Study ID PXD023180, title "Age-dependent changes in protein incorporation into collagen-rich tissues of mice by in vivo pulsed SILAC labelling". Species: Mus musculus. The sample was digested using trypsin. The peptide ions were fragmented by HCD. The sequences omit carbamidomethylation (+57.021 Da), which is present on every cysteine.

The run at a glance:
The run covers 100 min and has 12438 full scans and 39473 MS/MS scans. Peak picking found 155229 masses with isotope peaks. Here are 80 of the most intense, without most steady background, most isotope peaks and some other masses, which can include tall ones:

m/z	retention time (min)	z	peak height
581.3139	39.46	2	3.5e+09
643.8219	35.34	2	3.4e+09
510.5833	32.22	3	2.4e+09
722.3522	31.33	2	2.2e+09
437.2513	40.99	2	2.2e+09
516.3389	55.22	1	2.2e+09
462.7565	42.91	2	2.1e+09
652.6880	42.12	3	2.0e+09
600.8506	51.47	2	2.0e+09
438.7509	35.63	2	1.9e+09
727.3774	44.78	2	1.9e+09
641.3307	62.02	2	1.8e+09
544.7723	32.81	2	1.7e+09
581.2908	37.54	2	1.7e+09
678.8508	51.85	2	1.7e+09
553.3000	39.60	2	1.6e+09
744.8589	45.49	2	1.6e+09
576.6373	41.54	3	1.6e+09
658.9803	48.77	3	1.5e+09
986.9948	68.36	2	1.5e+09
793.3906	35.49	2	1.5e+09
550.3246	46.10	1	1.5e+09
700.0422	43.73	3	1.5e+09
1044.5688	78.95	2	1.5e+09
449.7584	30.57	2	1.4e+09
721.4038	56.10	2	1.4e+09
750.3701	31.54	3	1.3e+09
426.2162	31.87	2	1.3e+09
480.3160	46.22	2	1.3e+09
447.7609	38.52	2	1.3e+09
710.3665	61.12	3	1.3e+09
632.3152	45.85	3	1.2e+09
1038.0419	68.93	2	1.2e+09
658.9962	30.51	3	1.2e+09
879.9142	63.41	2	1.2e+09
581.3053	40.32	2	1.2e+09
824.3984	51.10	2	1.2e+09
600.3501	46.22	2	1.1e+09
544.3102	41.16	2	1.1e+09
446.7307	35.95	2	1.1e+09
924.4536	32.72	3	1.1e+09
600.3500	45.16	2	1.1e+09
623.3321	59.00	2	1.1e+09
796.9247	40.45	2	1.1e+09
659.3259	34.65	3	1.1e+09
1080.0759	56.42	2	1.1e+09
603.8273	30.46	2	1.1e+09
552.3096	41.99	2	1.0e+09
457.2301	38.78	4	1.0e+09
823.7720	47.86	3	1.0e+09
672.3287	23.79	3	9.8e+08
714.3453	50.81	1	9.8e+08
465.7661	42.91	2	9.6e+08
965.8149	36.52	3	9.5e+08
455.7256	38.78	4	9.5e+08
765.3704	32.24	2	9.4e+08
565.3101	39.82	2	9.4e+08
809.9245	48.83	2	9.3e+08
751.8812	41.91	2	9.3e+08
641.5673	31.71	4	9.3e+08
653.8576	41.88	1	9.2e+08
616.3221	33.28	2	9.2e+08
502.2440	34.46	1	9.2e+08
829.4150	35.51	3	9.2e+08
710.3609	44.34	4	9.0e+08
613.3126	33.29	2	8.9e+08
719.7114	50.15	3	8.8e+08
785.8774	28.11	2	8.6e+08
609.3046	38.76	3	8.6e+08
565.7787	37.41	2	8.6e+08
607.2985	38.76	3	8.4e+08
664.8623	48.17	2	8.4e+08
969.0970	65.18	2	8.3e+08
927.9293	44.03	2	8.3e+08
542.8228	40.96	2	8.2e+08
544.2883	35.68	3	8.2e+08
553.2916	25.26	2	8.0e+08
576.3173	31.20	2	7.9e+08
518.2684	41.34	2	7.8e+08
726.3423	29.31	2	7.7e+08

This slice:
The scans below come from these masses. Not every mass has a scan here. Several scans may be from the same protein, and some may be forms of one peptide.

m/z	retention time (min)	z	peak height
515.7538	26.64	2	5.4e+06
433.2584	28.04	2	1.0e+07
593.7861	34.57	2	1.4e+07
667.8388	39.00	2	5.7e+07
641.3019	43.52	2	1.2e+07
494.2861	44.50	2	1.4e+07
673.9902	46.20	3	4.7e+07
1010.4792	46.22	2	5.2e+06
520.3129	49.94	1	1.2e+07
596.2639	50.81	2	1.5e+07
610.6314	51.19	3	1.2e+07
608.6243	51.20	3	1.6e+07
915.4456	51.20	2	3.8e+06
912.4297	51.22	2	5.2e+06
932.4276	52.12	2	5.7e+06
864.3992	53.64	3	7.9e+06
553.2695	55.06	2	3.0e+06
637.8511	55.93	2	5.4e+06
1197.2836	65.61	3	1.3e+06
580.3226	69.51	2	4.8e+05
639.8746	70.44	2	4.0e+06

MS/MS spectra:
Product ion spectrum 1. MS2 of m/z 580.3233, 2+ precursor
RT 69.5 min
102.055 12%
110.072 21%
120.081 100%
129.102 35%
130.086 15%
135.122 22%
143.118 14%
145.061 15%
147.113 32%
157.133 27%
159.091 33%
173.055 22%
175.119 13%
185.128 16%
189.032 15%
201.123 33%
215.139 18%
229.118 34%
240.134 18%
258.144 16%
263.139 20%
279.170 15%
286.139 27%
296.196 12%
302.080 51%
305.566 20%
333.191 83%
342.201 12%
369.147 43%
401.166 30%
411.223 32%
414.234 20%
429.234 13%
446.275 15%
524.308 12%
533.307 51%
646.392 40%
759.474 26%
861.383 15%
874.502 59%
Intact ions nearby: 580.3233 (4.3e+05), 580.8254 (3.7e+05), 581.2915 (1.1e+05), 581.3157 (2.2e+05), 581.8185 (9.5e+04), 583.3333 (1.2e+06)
Fragment assignments: 147.113 [y1 +K], 333.191 [y2 +W], 446.275 [y3 +I], 533.307 [y4 +S], 646.392 [y5 +I], 759.474 [y6 +L], 874.502 [y7 +D], 173.055 [b2 +DG], 286.139 [b3 +L], 401.166 [b4 +D], 129.102 [y1-H2O], 130.086 [y1-NH3], 145.061 [a2], 258.144 [a3], 201.123 [IS internal], 229.118 [LD internal], 342.201 [LDL internal], 429.234 [DLIS internal], 159.091 [imm. W]
Proposed peptides:
  DGLDLISIWK [confident]
From: Alkaline phosphatase, tissue-nonspecific isozyme (Alpl, P09242)

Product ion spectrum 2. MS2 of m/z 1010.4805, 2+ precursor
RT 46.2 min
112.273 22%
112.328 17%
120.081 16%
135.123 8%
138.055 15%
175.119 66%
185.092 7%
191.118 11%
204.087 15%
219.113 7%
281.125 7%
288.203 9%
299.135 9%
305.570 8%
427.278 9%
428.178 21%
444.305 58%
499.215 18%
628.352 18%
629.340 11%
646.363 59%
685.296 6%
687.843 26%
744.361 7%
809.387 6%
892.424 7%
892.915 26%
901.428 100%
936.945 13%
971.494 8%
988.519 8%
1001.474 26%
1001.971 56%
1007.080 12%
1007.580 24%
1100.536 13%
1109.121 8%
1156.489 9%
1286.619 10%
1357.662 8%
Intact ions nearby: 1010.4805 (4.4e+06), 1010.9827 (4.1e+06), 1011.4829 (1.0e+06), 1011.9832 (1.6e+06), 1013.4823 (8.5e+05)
Fragment assignments: 175.119 [y1 +R], 444.305 [y3 +IR], 646.363 [y5 +SD], 988.519 [y8 +NLD], 687.843 [y11++ +AWE], 809.387 [y13++ +NE], 901.428 [y15++ +PS], 936.945 [y16++ +A], 219.113 [b2 +FA], 427.278 [y3-NH3], 628.352 [y5-H2O], 629.340 [y5-NH3], 744.361 [y6-NH3], 971.494 [y8-NH3], 1100.536 [y9-NH3], 1286.619 [y10-NH3], 1357.662 [y11-NH3], 892.424 [y15-H2O++], 892.915 [y15-NH3++], 191.118 [a2], 1001.474 [parent-H2O++], 1001.971 [parent-NH3++], 185.092 [PS internal], 281.125 [PSN-H2O internal], 299.135 [PSN internal], 428.178 [PSNE internal], 499.215 [PSNEA internal], 685.296 [PSNEAW internal], 120.081 [imm. F]
Proposed peptides:
  FAPSNEAWENLDSDIRR [confident]
From: Periostin (Postn, Q62009)

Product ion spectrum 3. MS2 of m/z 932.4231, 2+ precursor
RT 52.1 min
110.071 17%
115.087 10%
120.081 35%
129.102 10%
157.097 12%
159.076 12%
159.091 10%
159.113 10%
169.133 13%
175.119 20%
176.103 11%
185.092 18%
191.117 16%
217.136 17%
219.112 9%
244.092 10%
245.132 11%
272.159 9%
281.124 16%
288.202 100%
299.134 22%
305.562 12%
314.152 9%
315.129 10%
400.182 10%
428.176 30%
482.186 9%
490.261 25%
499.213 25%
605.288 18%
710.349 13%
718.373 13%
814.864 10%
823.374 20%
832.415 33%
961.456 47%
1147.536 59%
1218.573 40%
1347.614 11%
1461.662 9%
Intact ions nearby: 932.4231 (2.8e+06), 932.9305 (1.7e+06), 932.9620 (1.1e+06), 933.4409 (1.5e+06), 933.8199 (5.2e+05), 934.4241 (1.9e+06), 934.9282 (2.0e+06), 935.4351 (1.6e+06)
Relative to scan 2, this peptide measures about 156.11 Da lighter. Recurring here: that scan's b2 and y1. Moved by the same mass, divided by the ion's charge: scan 2's y5 to 490.261 (y4 here), y8 to 832.415 (y7 here), y15++ to 823.374 (y14++ here).
Fragment assignments: 175.119 [y1 +R], 288.202 [y2 +I], 490.261 [y4 +SD], 605.288 [y5 +D], 718.373 [y6 +L], 832.415 [y7 +N], 961.456 [y8 +E], 1147.536 [y9 +W], 1218.573 [y10 +A], 1347.614 [y11 +E], 1461.662 [y12 +N], 823.374 [y14++ +PS], 219.112 [b2 +FA], 814.864 [y14-NH3++], 191.117 [a2], 157.097 [PS-CO internal], 185.092 [PS internal], 244.092 [NE internal], 281.124 [PSN-H2O internal], 299.134 [PSN internal], 315.129 [NEA internal], 428.176 [PSNE internal], 499.213 [PSNEA internal], 120.081 [imm. F], 159.091 [imm. W]
Proposed peptides:
  FAPSNEAWENLDSDIR [probable]
From: Periostin (Postn, Q62009)

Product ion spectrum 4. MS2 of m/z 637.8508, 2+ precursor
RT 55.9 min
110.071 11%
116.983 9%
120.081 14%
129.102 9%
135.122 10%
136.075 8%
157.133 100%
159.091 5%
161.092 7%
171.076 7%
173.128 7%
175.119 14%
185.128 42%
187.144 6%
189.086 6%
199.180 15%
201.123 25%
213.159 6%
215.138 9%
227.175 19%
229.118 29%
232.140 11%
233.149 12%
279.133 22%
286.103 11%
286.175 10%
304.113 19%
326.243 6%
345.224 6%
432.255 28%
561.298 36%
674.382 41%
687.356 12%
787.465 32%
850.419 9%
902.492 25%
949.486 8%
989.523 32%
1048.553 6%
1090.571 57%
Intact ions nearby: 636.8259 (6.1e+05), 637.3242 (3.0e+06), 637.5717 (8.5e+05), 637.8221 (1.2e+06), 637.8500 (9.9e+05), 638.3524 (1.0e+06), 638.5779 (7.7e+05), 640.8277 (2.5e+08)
Fragment assignments: 175.119 [y1 +R], 232.140 [y2 +G], 345.224 [y3 +L], 432.255 [y4 +S], 561.298 [y5 +E], 674.382 [y6 +L], 787.465 [y7 +L], 902.492 [y8 +D], 989.523 [y9 +S], 1090.571 [y10 +T], 185.128 [b2 +AI], 286.175 [b3 +T], 157.133 [a2], 161.092 [TS-CO internal], 171.076 [TS-H2O internal], 173.128 [SL-CO internal], 187.144 [IT-CO internal], 189.086 [TS internal], 199.180 [LL-CO internal], 201.123 [SL internal], 215.138 [IT internal], 227.175 [LL internal], 229.118 [DL internal], 286.103 [TSD-H2O internal], 304.113 [TSD internal]
Proposed peptides:
  AITSDLLESLGR [confident]
From: Periostin (Postn, Q62009)

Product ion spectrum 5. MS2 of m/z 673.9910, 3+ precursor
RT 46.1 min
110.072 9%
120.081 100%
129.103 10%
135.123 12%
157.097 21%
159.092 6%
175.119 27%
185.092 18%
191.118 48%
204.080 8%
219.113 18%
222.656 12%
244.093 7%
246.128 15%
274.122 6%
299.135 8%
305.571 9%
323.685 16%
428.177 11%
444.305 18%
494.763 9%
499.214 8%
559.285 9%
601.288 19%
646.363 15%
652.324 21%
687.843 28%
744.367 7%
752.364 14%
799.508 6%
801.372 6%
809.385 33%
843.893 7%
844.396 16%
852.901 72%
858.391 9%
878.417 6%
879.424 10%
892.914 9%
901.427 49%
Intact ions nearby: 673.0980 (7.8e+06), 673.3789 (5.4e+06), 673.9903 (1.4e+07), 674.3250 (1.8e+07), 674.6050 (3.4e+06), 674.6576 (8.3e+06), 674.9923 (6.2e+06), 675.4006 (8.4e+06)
The same neutral mass as scan 2, in a different charge state and at about the same time. Recurring here: that scan's b2, y1, y3, y5, y11++, y13++ and y15++.
Fragment assignments: 175.119 [y1 +R], 444.305 [y3 +IR], 222.656 [y3++], 646.363 [y5 +SD], 323.685 [y5++], 494.763 [y8++ +NLD], 559.285 [y9++ +E], 652.324 [y10++ +W], 687.843 [y11++ +A], 752.364 [y12++ +E], 809.385 [y13++ +N], 852.901 [y14++ +S], 901.427 [y15++ +P], 601.288 [y15+++], 219.113 [b2 +FA], 744.367 [y6-NH3], 843.893 [y14-H2O++], 844.396 [y14-NH3++], 892.914 [y15-NH3++], 191.118 [a2], 157.097 [PS-CO internal], 185.092 [PS internal], 244.093 [NE internal], 299.135 [PSN internal], 428.177 [PSNE internal], 499.214 [PSNEA internal], 120.081 [imm. F], 159.092 [imm. W]
Proposed peptides:
  FAPSNEAWENLDSDIRR [confident]
From: Periostin (Postn, Q62009)

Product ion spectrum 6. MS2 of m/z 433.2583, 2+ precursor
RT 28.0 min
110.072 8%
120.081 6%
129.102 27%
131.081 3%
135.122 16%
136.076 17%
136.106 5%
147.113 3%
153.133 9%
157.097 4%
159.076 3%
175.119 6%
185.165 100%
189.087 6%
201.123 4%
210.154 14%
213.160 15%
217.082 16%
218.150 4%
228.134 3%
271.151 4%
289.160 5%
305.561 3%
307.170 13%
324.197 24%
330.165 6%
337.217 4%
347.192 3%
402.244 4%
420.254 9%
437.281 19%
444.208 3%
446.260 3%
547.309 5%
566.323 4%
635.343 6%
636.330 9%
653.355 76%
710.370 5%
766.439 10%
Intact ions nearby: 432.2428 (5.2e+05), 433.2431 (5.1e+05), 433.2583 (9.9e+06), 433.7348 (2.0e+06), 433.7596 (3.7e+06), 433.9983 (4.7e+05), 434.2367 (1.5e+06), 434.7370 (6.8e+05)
Fragment assignments: 153.133 [y1 +K(+6)], 210.154 [y2 +G], 324.197 [y3 +N], 437.281 [y4 +L], 566.323 [y5 +E], 653.355 [y6 +S], 766.439 [y7 +I], 213.160 [b2 +VI], 135.122 [y1-H2O], 136.106 [y1-NH3], 307.170 [y3-NH3], 420.254 [y4-NH3], 635.343 [y6-H2O], 636.330 [y6-NH3], 185.165 [a2], 189.087 [SE-CO internal], 201.123 [IS internal], 217.082 [SE internal], 228.134 [LN internal], 330.165 [ISE internal], 444.208 [SELN internal]
Proposed peptides:
  VISELNGK(+6) [confident]
From: Large ribosomal subunit protein P2 (Rplp2, P99027)

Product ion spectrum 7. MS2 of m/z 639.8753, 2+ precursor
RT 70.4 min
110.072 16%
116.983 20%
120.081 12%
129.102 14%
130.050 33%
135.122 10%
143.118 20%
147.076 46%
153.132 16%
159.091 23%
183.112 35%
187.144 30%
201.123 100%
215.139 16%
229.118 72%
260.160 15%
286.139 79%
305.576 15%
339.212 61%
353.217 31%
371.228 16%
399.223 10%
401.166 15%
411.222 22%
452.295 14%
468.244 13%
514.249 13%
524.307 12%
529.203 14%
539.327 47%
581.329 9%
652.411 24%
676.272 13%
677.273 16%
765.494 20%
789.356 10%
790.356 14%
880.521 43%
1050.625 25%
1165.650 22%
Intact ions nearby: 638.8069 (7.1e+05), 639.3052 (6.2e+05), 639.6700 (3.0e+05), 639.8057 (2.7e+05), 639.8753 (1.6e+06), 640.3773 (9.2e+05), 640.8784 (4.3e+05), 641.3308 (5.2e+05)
Compared with scan 1, this peptide measures about 119.10 Da heavier. Moved by the same mass: that scan's y2 to 452.295 (y3 here), y4 to 652.411 (y5 here), y5 to 765.494 (y6 here).
Fragment assignments: 153.132 [y1 +K(+6)], 339.212 [y2 +W], 452.295 [y3 +I], 539.327 [y4 +S], 652.411 [y5 +I], 765.494 [y6 +L], 880.521 [y7 +D], 1050.625 [y9 +GL], 1165.650 [y10 +D], 229.118 [b2 +LD], 286.139 [b3 +G], 399.223 [b4 +L], 514.249 [b5 +D], 135.122 [y1-H2O], 201.123 [a2], 371.228 [a4], 401.166 [DGLD internal], 159.091 [imm. W]
Proposed peptides:
  LDGLDLISIWK(+6) [confident]
From: Alkaline phosphatase, tissue-nonspecific isozyme (Alpl, P09242)

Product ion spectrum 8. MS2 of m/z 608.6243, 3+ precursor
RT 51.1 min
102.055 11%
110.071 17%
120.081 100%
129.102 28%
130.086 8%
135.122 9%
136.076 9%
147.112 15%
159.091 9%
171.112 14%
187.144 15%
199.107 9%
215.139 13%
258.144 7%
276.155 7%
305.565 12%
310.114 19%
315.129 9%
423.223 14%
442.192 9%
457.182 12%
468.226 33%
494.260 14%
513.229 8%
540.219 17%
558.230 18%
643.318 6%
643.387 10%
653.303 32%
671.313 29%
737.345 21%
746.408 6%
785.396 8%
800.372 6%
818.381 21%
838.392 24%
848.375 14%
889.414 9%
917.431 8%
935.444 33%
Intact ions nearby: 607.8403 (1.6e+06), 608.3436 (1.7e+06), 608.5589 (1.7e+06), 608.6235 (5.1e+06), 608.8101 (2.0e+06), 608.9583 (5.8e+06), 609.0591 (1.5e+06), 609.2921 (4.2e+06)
Fragment assignments: 147.112 [y1 +K], 276.155 [y2 +E], 423.223 [y3 +F], 494.260 [y4 +A], 737.345 [y6 +NE], 838.392 [y7 +T], 935.444 [y8 +P], 468.226 [y8++], 310.114 [b3 +DGH], 457.182 [b4 +F], 558.230 [b5 +T], 671.313 [b6 +L], 818.381 [b7 +F], 889.414 [b8 +A], 129.102 [y1-H2O], 130.086 [y1-NH3], 258.144 [y2-H2O], 917.431 [y8-H2O], 540.219 [b5-H2O], 653.303 [b6-H2O], 800.372 [b7-H2O], 643.318 [a6], 171.112 [PT-CO internal], 187.144 [TL-CO internal], 199.107 [PT internal], 215.139 [TL internal], 315.129 [NEA internal], 442.192 [PTNE internal], 513.229 [PTNEA internal], 102.055 [imm. E], 110.071 [imm. H], 120.081 [imm. F]
Proposed peptides:
  DGHFTLFAPTNEAFEK [confident]
From: Periostin (Postn, Q62009)

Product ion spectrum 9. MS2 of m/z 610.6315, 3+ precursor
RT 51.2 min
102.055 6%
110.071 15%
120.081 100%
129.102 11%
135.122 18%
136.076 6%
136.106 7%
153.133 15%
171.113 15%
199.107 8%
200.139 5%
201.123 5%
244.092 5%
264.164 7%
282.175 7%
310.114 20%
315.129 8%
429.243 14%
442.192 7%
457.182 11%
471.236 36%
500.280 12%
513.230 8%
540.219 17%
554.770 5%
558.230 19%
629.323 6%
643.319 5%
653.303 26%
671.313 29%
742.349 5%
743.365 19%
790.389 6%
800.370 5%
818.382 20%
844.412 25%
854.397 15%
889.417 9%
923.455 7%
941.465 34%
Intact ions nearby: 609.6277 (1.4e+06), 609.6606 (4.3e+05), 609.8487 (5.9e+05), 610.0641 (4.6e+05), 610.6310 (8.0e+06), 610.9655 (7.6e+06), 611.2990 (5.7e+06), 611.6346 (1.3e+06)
Against scan 8, the neutral mass is about 6.02 Da heavier. Recurring here: scan 8's b3, b4, b5, b6, b7 and b8. Shifted by that mass: scan 8's y1 to 153.133, y2 to 282.175, y3 to 429.243, y4 to 500.280, y6 to 743.365.
Fragment assignments: 153.133 [y1 +K(+6)], 282.175 [y2 +E], 429.243 [y3 +F], 500.280 [y4 +A], 629.323 [y5 +E], 743.365 [y6 +N], 844.412 [y7 +T], 941.465 [y8 +P], 471.236 [y8++], 310.114 [b3 +DGH], 457.182 [b4 +F], 558.230 [b5 +T], 671.313 [b6 +L], 818.382 [b7 +F], 889.417 [b8 +A], 135.122 [y1-H2O], 136.106 [y1-NH3], 264.164 [y2-H2O], 923.455 [y8-H2O], 540.219 [b5-H2O], 653.303 [b6-H2O], 800.370 [b7-H2O], 643.319 [a6], 790.389 [a7], 171.113 [PT-CO internal], 199.107 [PT internal], 244.092 [NE internal], 315.129 [NEA internal], 442.192 [PTNE internal], 513.230 [PTNEA internal], 102.055 [imm. E], 110.071 [imm. H], 120.081 [imm. F]
Proposed peptides:
  DGHFTLFAPTNEAFEK(+6) [confident]
From: Periostin (Postn, Q62009)

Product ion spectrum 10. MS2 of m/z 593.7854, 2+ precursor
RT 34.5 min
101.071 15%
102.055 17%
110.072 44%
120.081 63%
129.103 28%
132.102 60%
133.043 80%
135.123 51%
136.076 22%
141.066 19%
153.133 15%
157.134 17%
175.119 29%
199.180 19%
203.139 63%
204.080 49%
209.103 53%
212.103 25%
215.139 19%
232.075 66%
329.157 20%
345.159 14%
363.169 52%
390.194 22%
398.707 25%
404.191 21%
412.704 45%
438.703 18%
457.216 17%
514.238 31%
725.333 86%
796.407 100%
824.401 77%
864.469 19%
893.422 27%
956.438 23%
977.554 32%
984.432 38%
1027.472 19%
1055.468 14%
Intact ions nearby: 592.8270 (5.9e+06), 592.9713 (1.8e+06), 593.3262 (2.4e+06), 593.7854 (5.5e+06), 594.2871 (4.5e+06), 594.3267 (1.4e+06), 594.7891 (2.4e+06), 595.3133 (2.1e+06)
Fragment assignments: 132.102 [y1 +L], 203.139 [y2 +A], 363.169 [y3 +C], 329.157 [b3 +GRD], 457.216 [b4 +Q], 514.238 [b5 +G], 725.333 [b7 +PN], 824.401 [b8 +V], 412.704 [b8++], 984.432 [b9 +C], 1055.468 [b10 +A], 345.159 [y3-H2O], 404.191 [b8-NH3++], 796.407 [a8], 956.438 [a9], 1027.472 [a10], 101.071 [imm. Q], 133.043 [imm. C(cam)]
Proposed peptides:
  GRDQGPNVCAL [confident]
From: Periostin (Postn, Q62009)

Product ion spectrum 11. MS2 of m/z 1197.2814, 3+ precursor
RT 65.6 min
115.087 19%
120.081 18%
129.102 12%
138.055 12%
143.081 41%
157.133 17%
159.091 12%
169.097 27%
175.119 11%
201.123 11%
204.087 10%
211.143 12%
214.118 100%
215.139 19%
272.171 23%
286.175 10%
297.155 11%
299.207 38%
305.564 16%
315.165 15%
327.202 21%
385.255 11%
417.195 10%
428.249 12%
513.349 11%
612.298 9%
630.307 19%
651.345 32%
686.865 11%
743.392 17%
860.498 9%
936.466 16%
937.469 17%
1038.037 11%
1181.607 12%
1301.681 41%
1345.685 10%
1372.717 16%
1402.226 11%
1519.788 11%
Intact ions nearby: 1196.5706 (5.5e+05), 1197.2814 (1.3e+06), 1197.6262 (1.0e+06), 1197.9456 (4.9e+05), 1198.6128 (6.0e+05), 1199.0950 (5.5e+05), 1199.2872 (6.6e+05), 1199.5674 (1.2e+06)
Fragment assignments: 175.119 [y1 +R], 272.171 [y2 +P], 385.255 [y3 +L], 513.349 [y4 +K], 860.498 [y7 +AFE], 1301.681 [y11], 651.345 [y11++], 1372.717 [y12 +A], 686.865 [y12++], 1519.788 [y13 +F], 1038.037 [y18++], 143.081 [b2 +AA], 214.118 [b3 +A], 327.202 [b4 +I], 428.249 [b5 +T], 630.307 [b7 +SD], 743.392 [b8 +L], 612.298 [b7-H2O], 115.087 [a2], 299.207 [a4], 169.097 [AP internal], 201.123 [SL internal], 211.143 [LP internal], 215.139 [IT internal], 286.175 [AIT internal], 417.195 [ITSD internal], 120.081 [imm. F]
Proposed peptides:
  AAAITSDLLESLGRDGHFTLFAPTNEAFEKLPR picked at isotope +2 [probable]
From: Periostin (Postn, Q62009)

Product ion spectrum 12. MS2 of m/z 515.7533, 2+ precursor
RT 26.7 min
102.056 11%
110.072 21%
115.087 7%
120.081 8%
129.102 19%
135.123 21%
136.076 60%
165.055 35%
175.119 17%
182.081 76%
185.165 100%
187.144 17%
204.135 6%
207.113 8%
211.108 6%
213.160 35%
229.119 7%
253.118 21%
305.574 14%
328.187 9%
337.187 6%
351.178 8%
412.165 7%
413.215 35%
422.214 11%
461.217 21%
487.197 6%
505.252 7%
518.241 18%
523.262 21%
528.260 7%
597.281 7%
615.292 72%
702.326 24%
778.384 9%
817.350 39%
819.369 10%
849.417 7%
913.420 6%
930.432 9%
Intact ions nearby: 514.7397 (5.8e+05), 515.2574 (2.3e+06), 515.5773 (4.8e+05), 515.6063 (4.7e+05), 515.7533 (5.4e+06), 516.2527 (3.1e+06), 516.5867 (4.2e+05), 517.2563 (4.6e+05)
Fragment assignments: 182.081 [y1 +Y], 253.118 [y2 +A], 351.178 [b3 +VNH], 422.214 [b4 +A], 523.262 [b5 +T], 778.384 [b8 +PSA], 849.417 [b9 +A], 913.420 [y9-H2O], 505.252 [b5-H2O], 110.072 [imm. H], 136.076 [imm. Y]
Proposed peptides:
  VNHATPSAAY [probable]
From: Alkaline phosphatase, tissue-nonspecific isozyme (Alpl, P09242)
Another precursor seems to contribute: VLDSPGPCGK (2+, m/z 515.26): 204.135 [y2], 213.160 [b2], 328.187 [b3], 461.217 [y4], 518.241 [y5], 615.292 [y6], 702.326 [y7], 817.350 [y8], 930.432 [y9]

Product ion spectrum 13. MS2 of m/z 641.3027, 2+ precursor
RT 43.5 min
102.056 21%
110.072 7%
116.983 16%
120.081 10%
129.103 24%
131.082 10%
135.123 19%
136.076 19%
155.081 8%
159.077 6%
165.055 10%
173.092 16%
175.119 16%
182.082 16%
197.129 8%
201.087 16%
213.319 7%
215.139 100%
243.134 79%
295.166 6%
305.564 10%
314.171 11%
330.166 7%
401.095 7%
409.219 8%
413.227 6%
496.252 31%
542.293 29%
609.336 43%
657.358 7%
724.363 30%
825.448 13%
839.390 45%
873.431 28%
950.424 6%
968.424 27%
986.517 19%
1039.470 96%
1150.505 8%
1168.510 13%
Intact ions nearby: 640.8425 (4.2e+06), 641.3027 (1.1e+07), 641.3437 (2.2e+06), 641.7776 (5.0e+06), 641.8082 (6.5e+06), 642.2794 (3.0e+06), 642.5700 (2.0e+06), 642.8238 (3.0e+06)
Fragment assignments: 175.119 [y1 +R], 409.219 [y3 +SF], 496.252 [y4 +S], 609.336 [y5 +L], 724.363 [y6 +D], 839.390 [y7 +D], 968.424 [y8 +E], 1039.470 [y9 +A], 1168.510 [y10 +E], 243.134 [b2 +LE], 314.171 [b3 +A], 950.424 [y8-H2O], 1150.505 [y10-H2O], 215.139 [a2], 173.092 [EA-CO internal], 201.087 [EA internal], 102.056 [imm. E], 120.081 [imm. F]
Proposed peptides:
  LEAEDDLSSFR [confident]
From: Periostin (Postn, Q62009)

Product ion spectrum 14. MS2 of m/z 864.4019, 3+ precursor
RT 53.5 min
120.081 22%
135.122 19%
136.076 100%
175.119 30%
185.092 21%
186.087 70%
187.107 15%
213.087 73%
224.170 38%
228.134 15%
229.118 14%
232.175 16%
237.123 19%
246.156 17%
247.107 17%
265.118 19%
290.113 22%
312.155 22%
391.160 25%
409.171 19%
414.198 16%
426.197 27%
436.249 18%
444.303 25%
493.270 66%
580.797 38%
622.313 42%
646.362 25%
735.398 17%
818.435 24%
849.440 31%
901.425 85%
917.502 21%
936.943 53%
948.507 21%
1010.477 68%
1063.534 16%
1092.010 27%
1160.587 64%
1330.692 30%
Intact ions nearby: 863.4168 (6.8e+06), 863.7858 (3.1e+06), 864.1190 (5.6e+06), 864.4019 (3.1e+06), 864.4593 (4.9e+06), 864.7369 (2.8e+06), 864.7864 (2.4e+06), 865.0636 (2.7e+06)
Compared with scan 5, the neutral mass is about 571.23 Da heavier. The peaks in common include that scan's y1, y3, y5 and y15++.
Fragment assignments: 175.119 [y1 +R], 444.303 [y3 +IR], 646.362 [y5 +SD], 901.425 [y15++], 936.943 [y16++ +A], 1010.477 [y17++ +F], 1092.010 [y18++ +Y], 409.171 [b4], 290.113 [b3-H2O], 391.160 [b4-H2O], 120.081 [imm. F], 136.076 [imm. Y]
Proposed peptides:
  GSYTYFAPSNEAWENLDSDIRR [probable]
From: Periostin (Postn, Q62009)

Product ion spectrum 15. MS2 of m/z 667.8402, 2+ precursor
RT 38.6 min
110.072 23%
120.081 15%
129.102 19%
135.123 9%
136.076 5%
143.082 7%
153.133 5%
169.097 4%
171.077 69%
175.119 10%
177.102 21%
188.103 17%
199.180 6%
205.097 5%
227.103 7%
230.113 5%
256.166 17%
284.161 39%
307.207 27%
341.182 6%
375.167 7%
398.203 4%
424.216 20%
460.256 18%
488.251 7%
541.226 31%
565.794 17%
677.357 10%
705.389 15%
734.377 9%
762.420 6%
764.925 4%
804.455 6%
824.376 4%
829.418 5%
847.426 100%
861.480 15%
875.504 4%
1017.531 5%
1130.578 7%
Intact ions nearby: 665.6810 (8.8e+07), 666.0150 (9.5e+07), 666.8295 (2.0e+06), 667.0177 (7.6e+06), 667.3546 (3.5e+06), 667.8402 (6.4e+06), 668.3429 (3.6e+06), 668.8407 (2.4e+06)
Fragment assignments: 175.119 [y1 +R], 705.389 [y7], 804.455 [y8 +V], 861.480 [y9 +G], 488.251 [y10-NH3++]
Proposed peptides:
  LGDGMGVSTVTAAR [probable]
From: Alkaline phosphatase, tissue-nonspecific isozyme (Alpl, P09242)

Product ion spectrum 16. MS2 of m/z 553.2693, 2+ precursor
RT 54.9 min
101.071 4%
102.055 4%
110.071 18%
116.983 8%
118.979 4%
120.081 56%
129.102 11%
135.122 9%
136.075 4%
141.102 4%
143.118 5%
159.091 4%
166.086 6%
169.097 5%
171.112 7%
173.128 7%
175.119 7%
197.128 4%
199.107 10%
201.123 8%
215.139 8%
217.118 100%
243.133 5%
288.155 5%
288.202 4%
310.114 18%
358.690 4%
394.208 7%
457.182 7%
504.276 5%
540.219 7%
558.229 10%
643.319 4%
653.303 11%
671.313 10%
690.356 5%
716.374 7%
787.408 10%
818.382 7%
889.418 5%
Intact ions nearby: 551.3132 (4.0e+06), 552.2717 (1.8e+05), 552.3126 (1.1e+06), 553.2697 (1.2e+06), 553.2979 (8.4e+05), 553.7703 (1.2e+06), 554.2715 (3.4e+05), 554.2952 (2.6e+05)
Against scan 8, this peptide measures about 718.33 Da lighter. The peaks in common include scan 8's b3, b4, b5, b6, b7 and b8. Shifted by that mass: that scan's y8 to 217.118 (y2 here).
Fragment assignments: 217.118 [y2 +PT], 288.155 [y3 +A], 310.114 [b3 +DGH], 457.182 [b4 +F], 558.229 [b5 +T], 671.313 [b6 +L], 818.382 [b7 +F], 889.418 [b8 +A], 102.055 [y1-H2O], 199.107 [y2-H2O], 540.219 [b5-H2O], 653.303 [b6-H2O], 643.319 [a6], 141.102 [AP-CO internal], 169.097 [AP internal], 197.128 [TL-H2O internal], 215.139 [TL internal], 110.071 [imm. H], 120.081 [imm. F]
Proposed peptides:
  DGHFTLFAPT [confident]
From: Periostin (Postn, Q62009)

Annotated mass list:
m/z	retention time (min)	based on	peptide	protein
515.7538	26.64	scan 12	VNHATPSAAY	Alpl
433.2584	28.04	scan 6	VISELNGK(+6)	Rplp2
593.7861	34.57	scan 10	GRDQGPNVCAL	Postn
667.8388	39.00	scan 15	LGDGMGVSTVTAAR	Alpl
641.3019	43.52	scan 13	LEAEDDLSSFR	Postn
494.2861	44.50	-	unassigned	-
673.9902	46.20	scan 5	FAPSNEAWENLDSDIRR	Postn
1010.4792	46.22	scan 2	FAPSNEAWENLDSDIRR	Postn
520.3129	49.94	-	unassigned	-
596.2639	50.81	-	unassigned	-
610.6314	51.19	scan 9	DGHFTLFAPTNEAFEK(+6)	Postn
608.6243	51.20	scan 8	DGHFTLFAPTNEAFEK	Postn
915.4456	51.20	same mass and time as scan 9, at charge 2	DGHFTLFAPTNEAFEK(+6)	Postn
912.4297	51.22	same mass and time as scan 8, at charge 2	DGHFTLFAPTNEAFEK	Postn
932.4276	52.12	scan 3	FAPSNEAWENLDSDIR	Postn
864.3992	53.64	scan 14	GSYTYFAPSNEAWENLDSDIRR	Postn
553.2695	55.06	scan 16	DGHFTLFAPT	Postn
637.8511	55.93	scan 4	AITSDLLESLGR	Postn
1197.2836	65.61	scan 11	AAAITSDLLESLGRDGHFTLFAPTNEAFEKLPR picked at isotope +2	Postn
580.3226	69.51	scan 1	DGLDLISIWK	Alpl
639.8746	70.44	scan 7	LDGLDLISIWK(+6)	Alpl

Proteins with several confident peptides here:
- Scans 1, 7, 12 and 15: 4 peptides of Alkaline phosphatase, tissue-nonspecific isozyme (Alpl, P09242). These scans cover residues 58-71, 169-178 and 247-257 of its 524 residues.
- Scans 2, 3, 4, 5, 8, 9, 10, 11, 13, 14 and 16: 9 peptides of Periostin (Postn, Q62009). These scans cover residues 38-48, 132-153 and 243-286 of its 838 residues.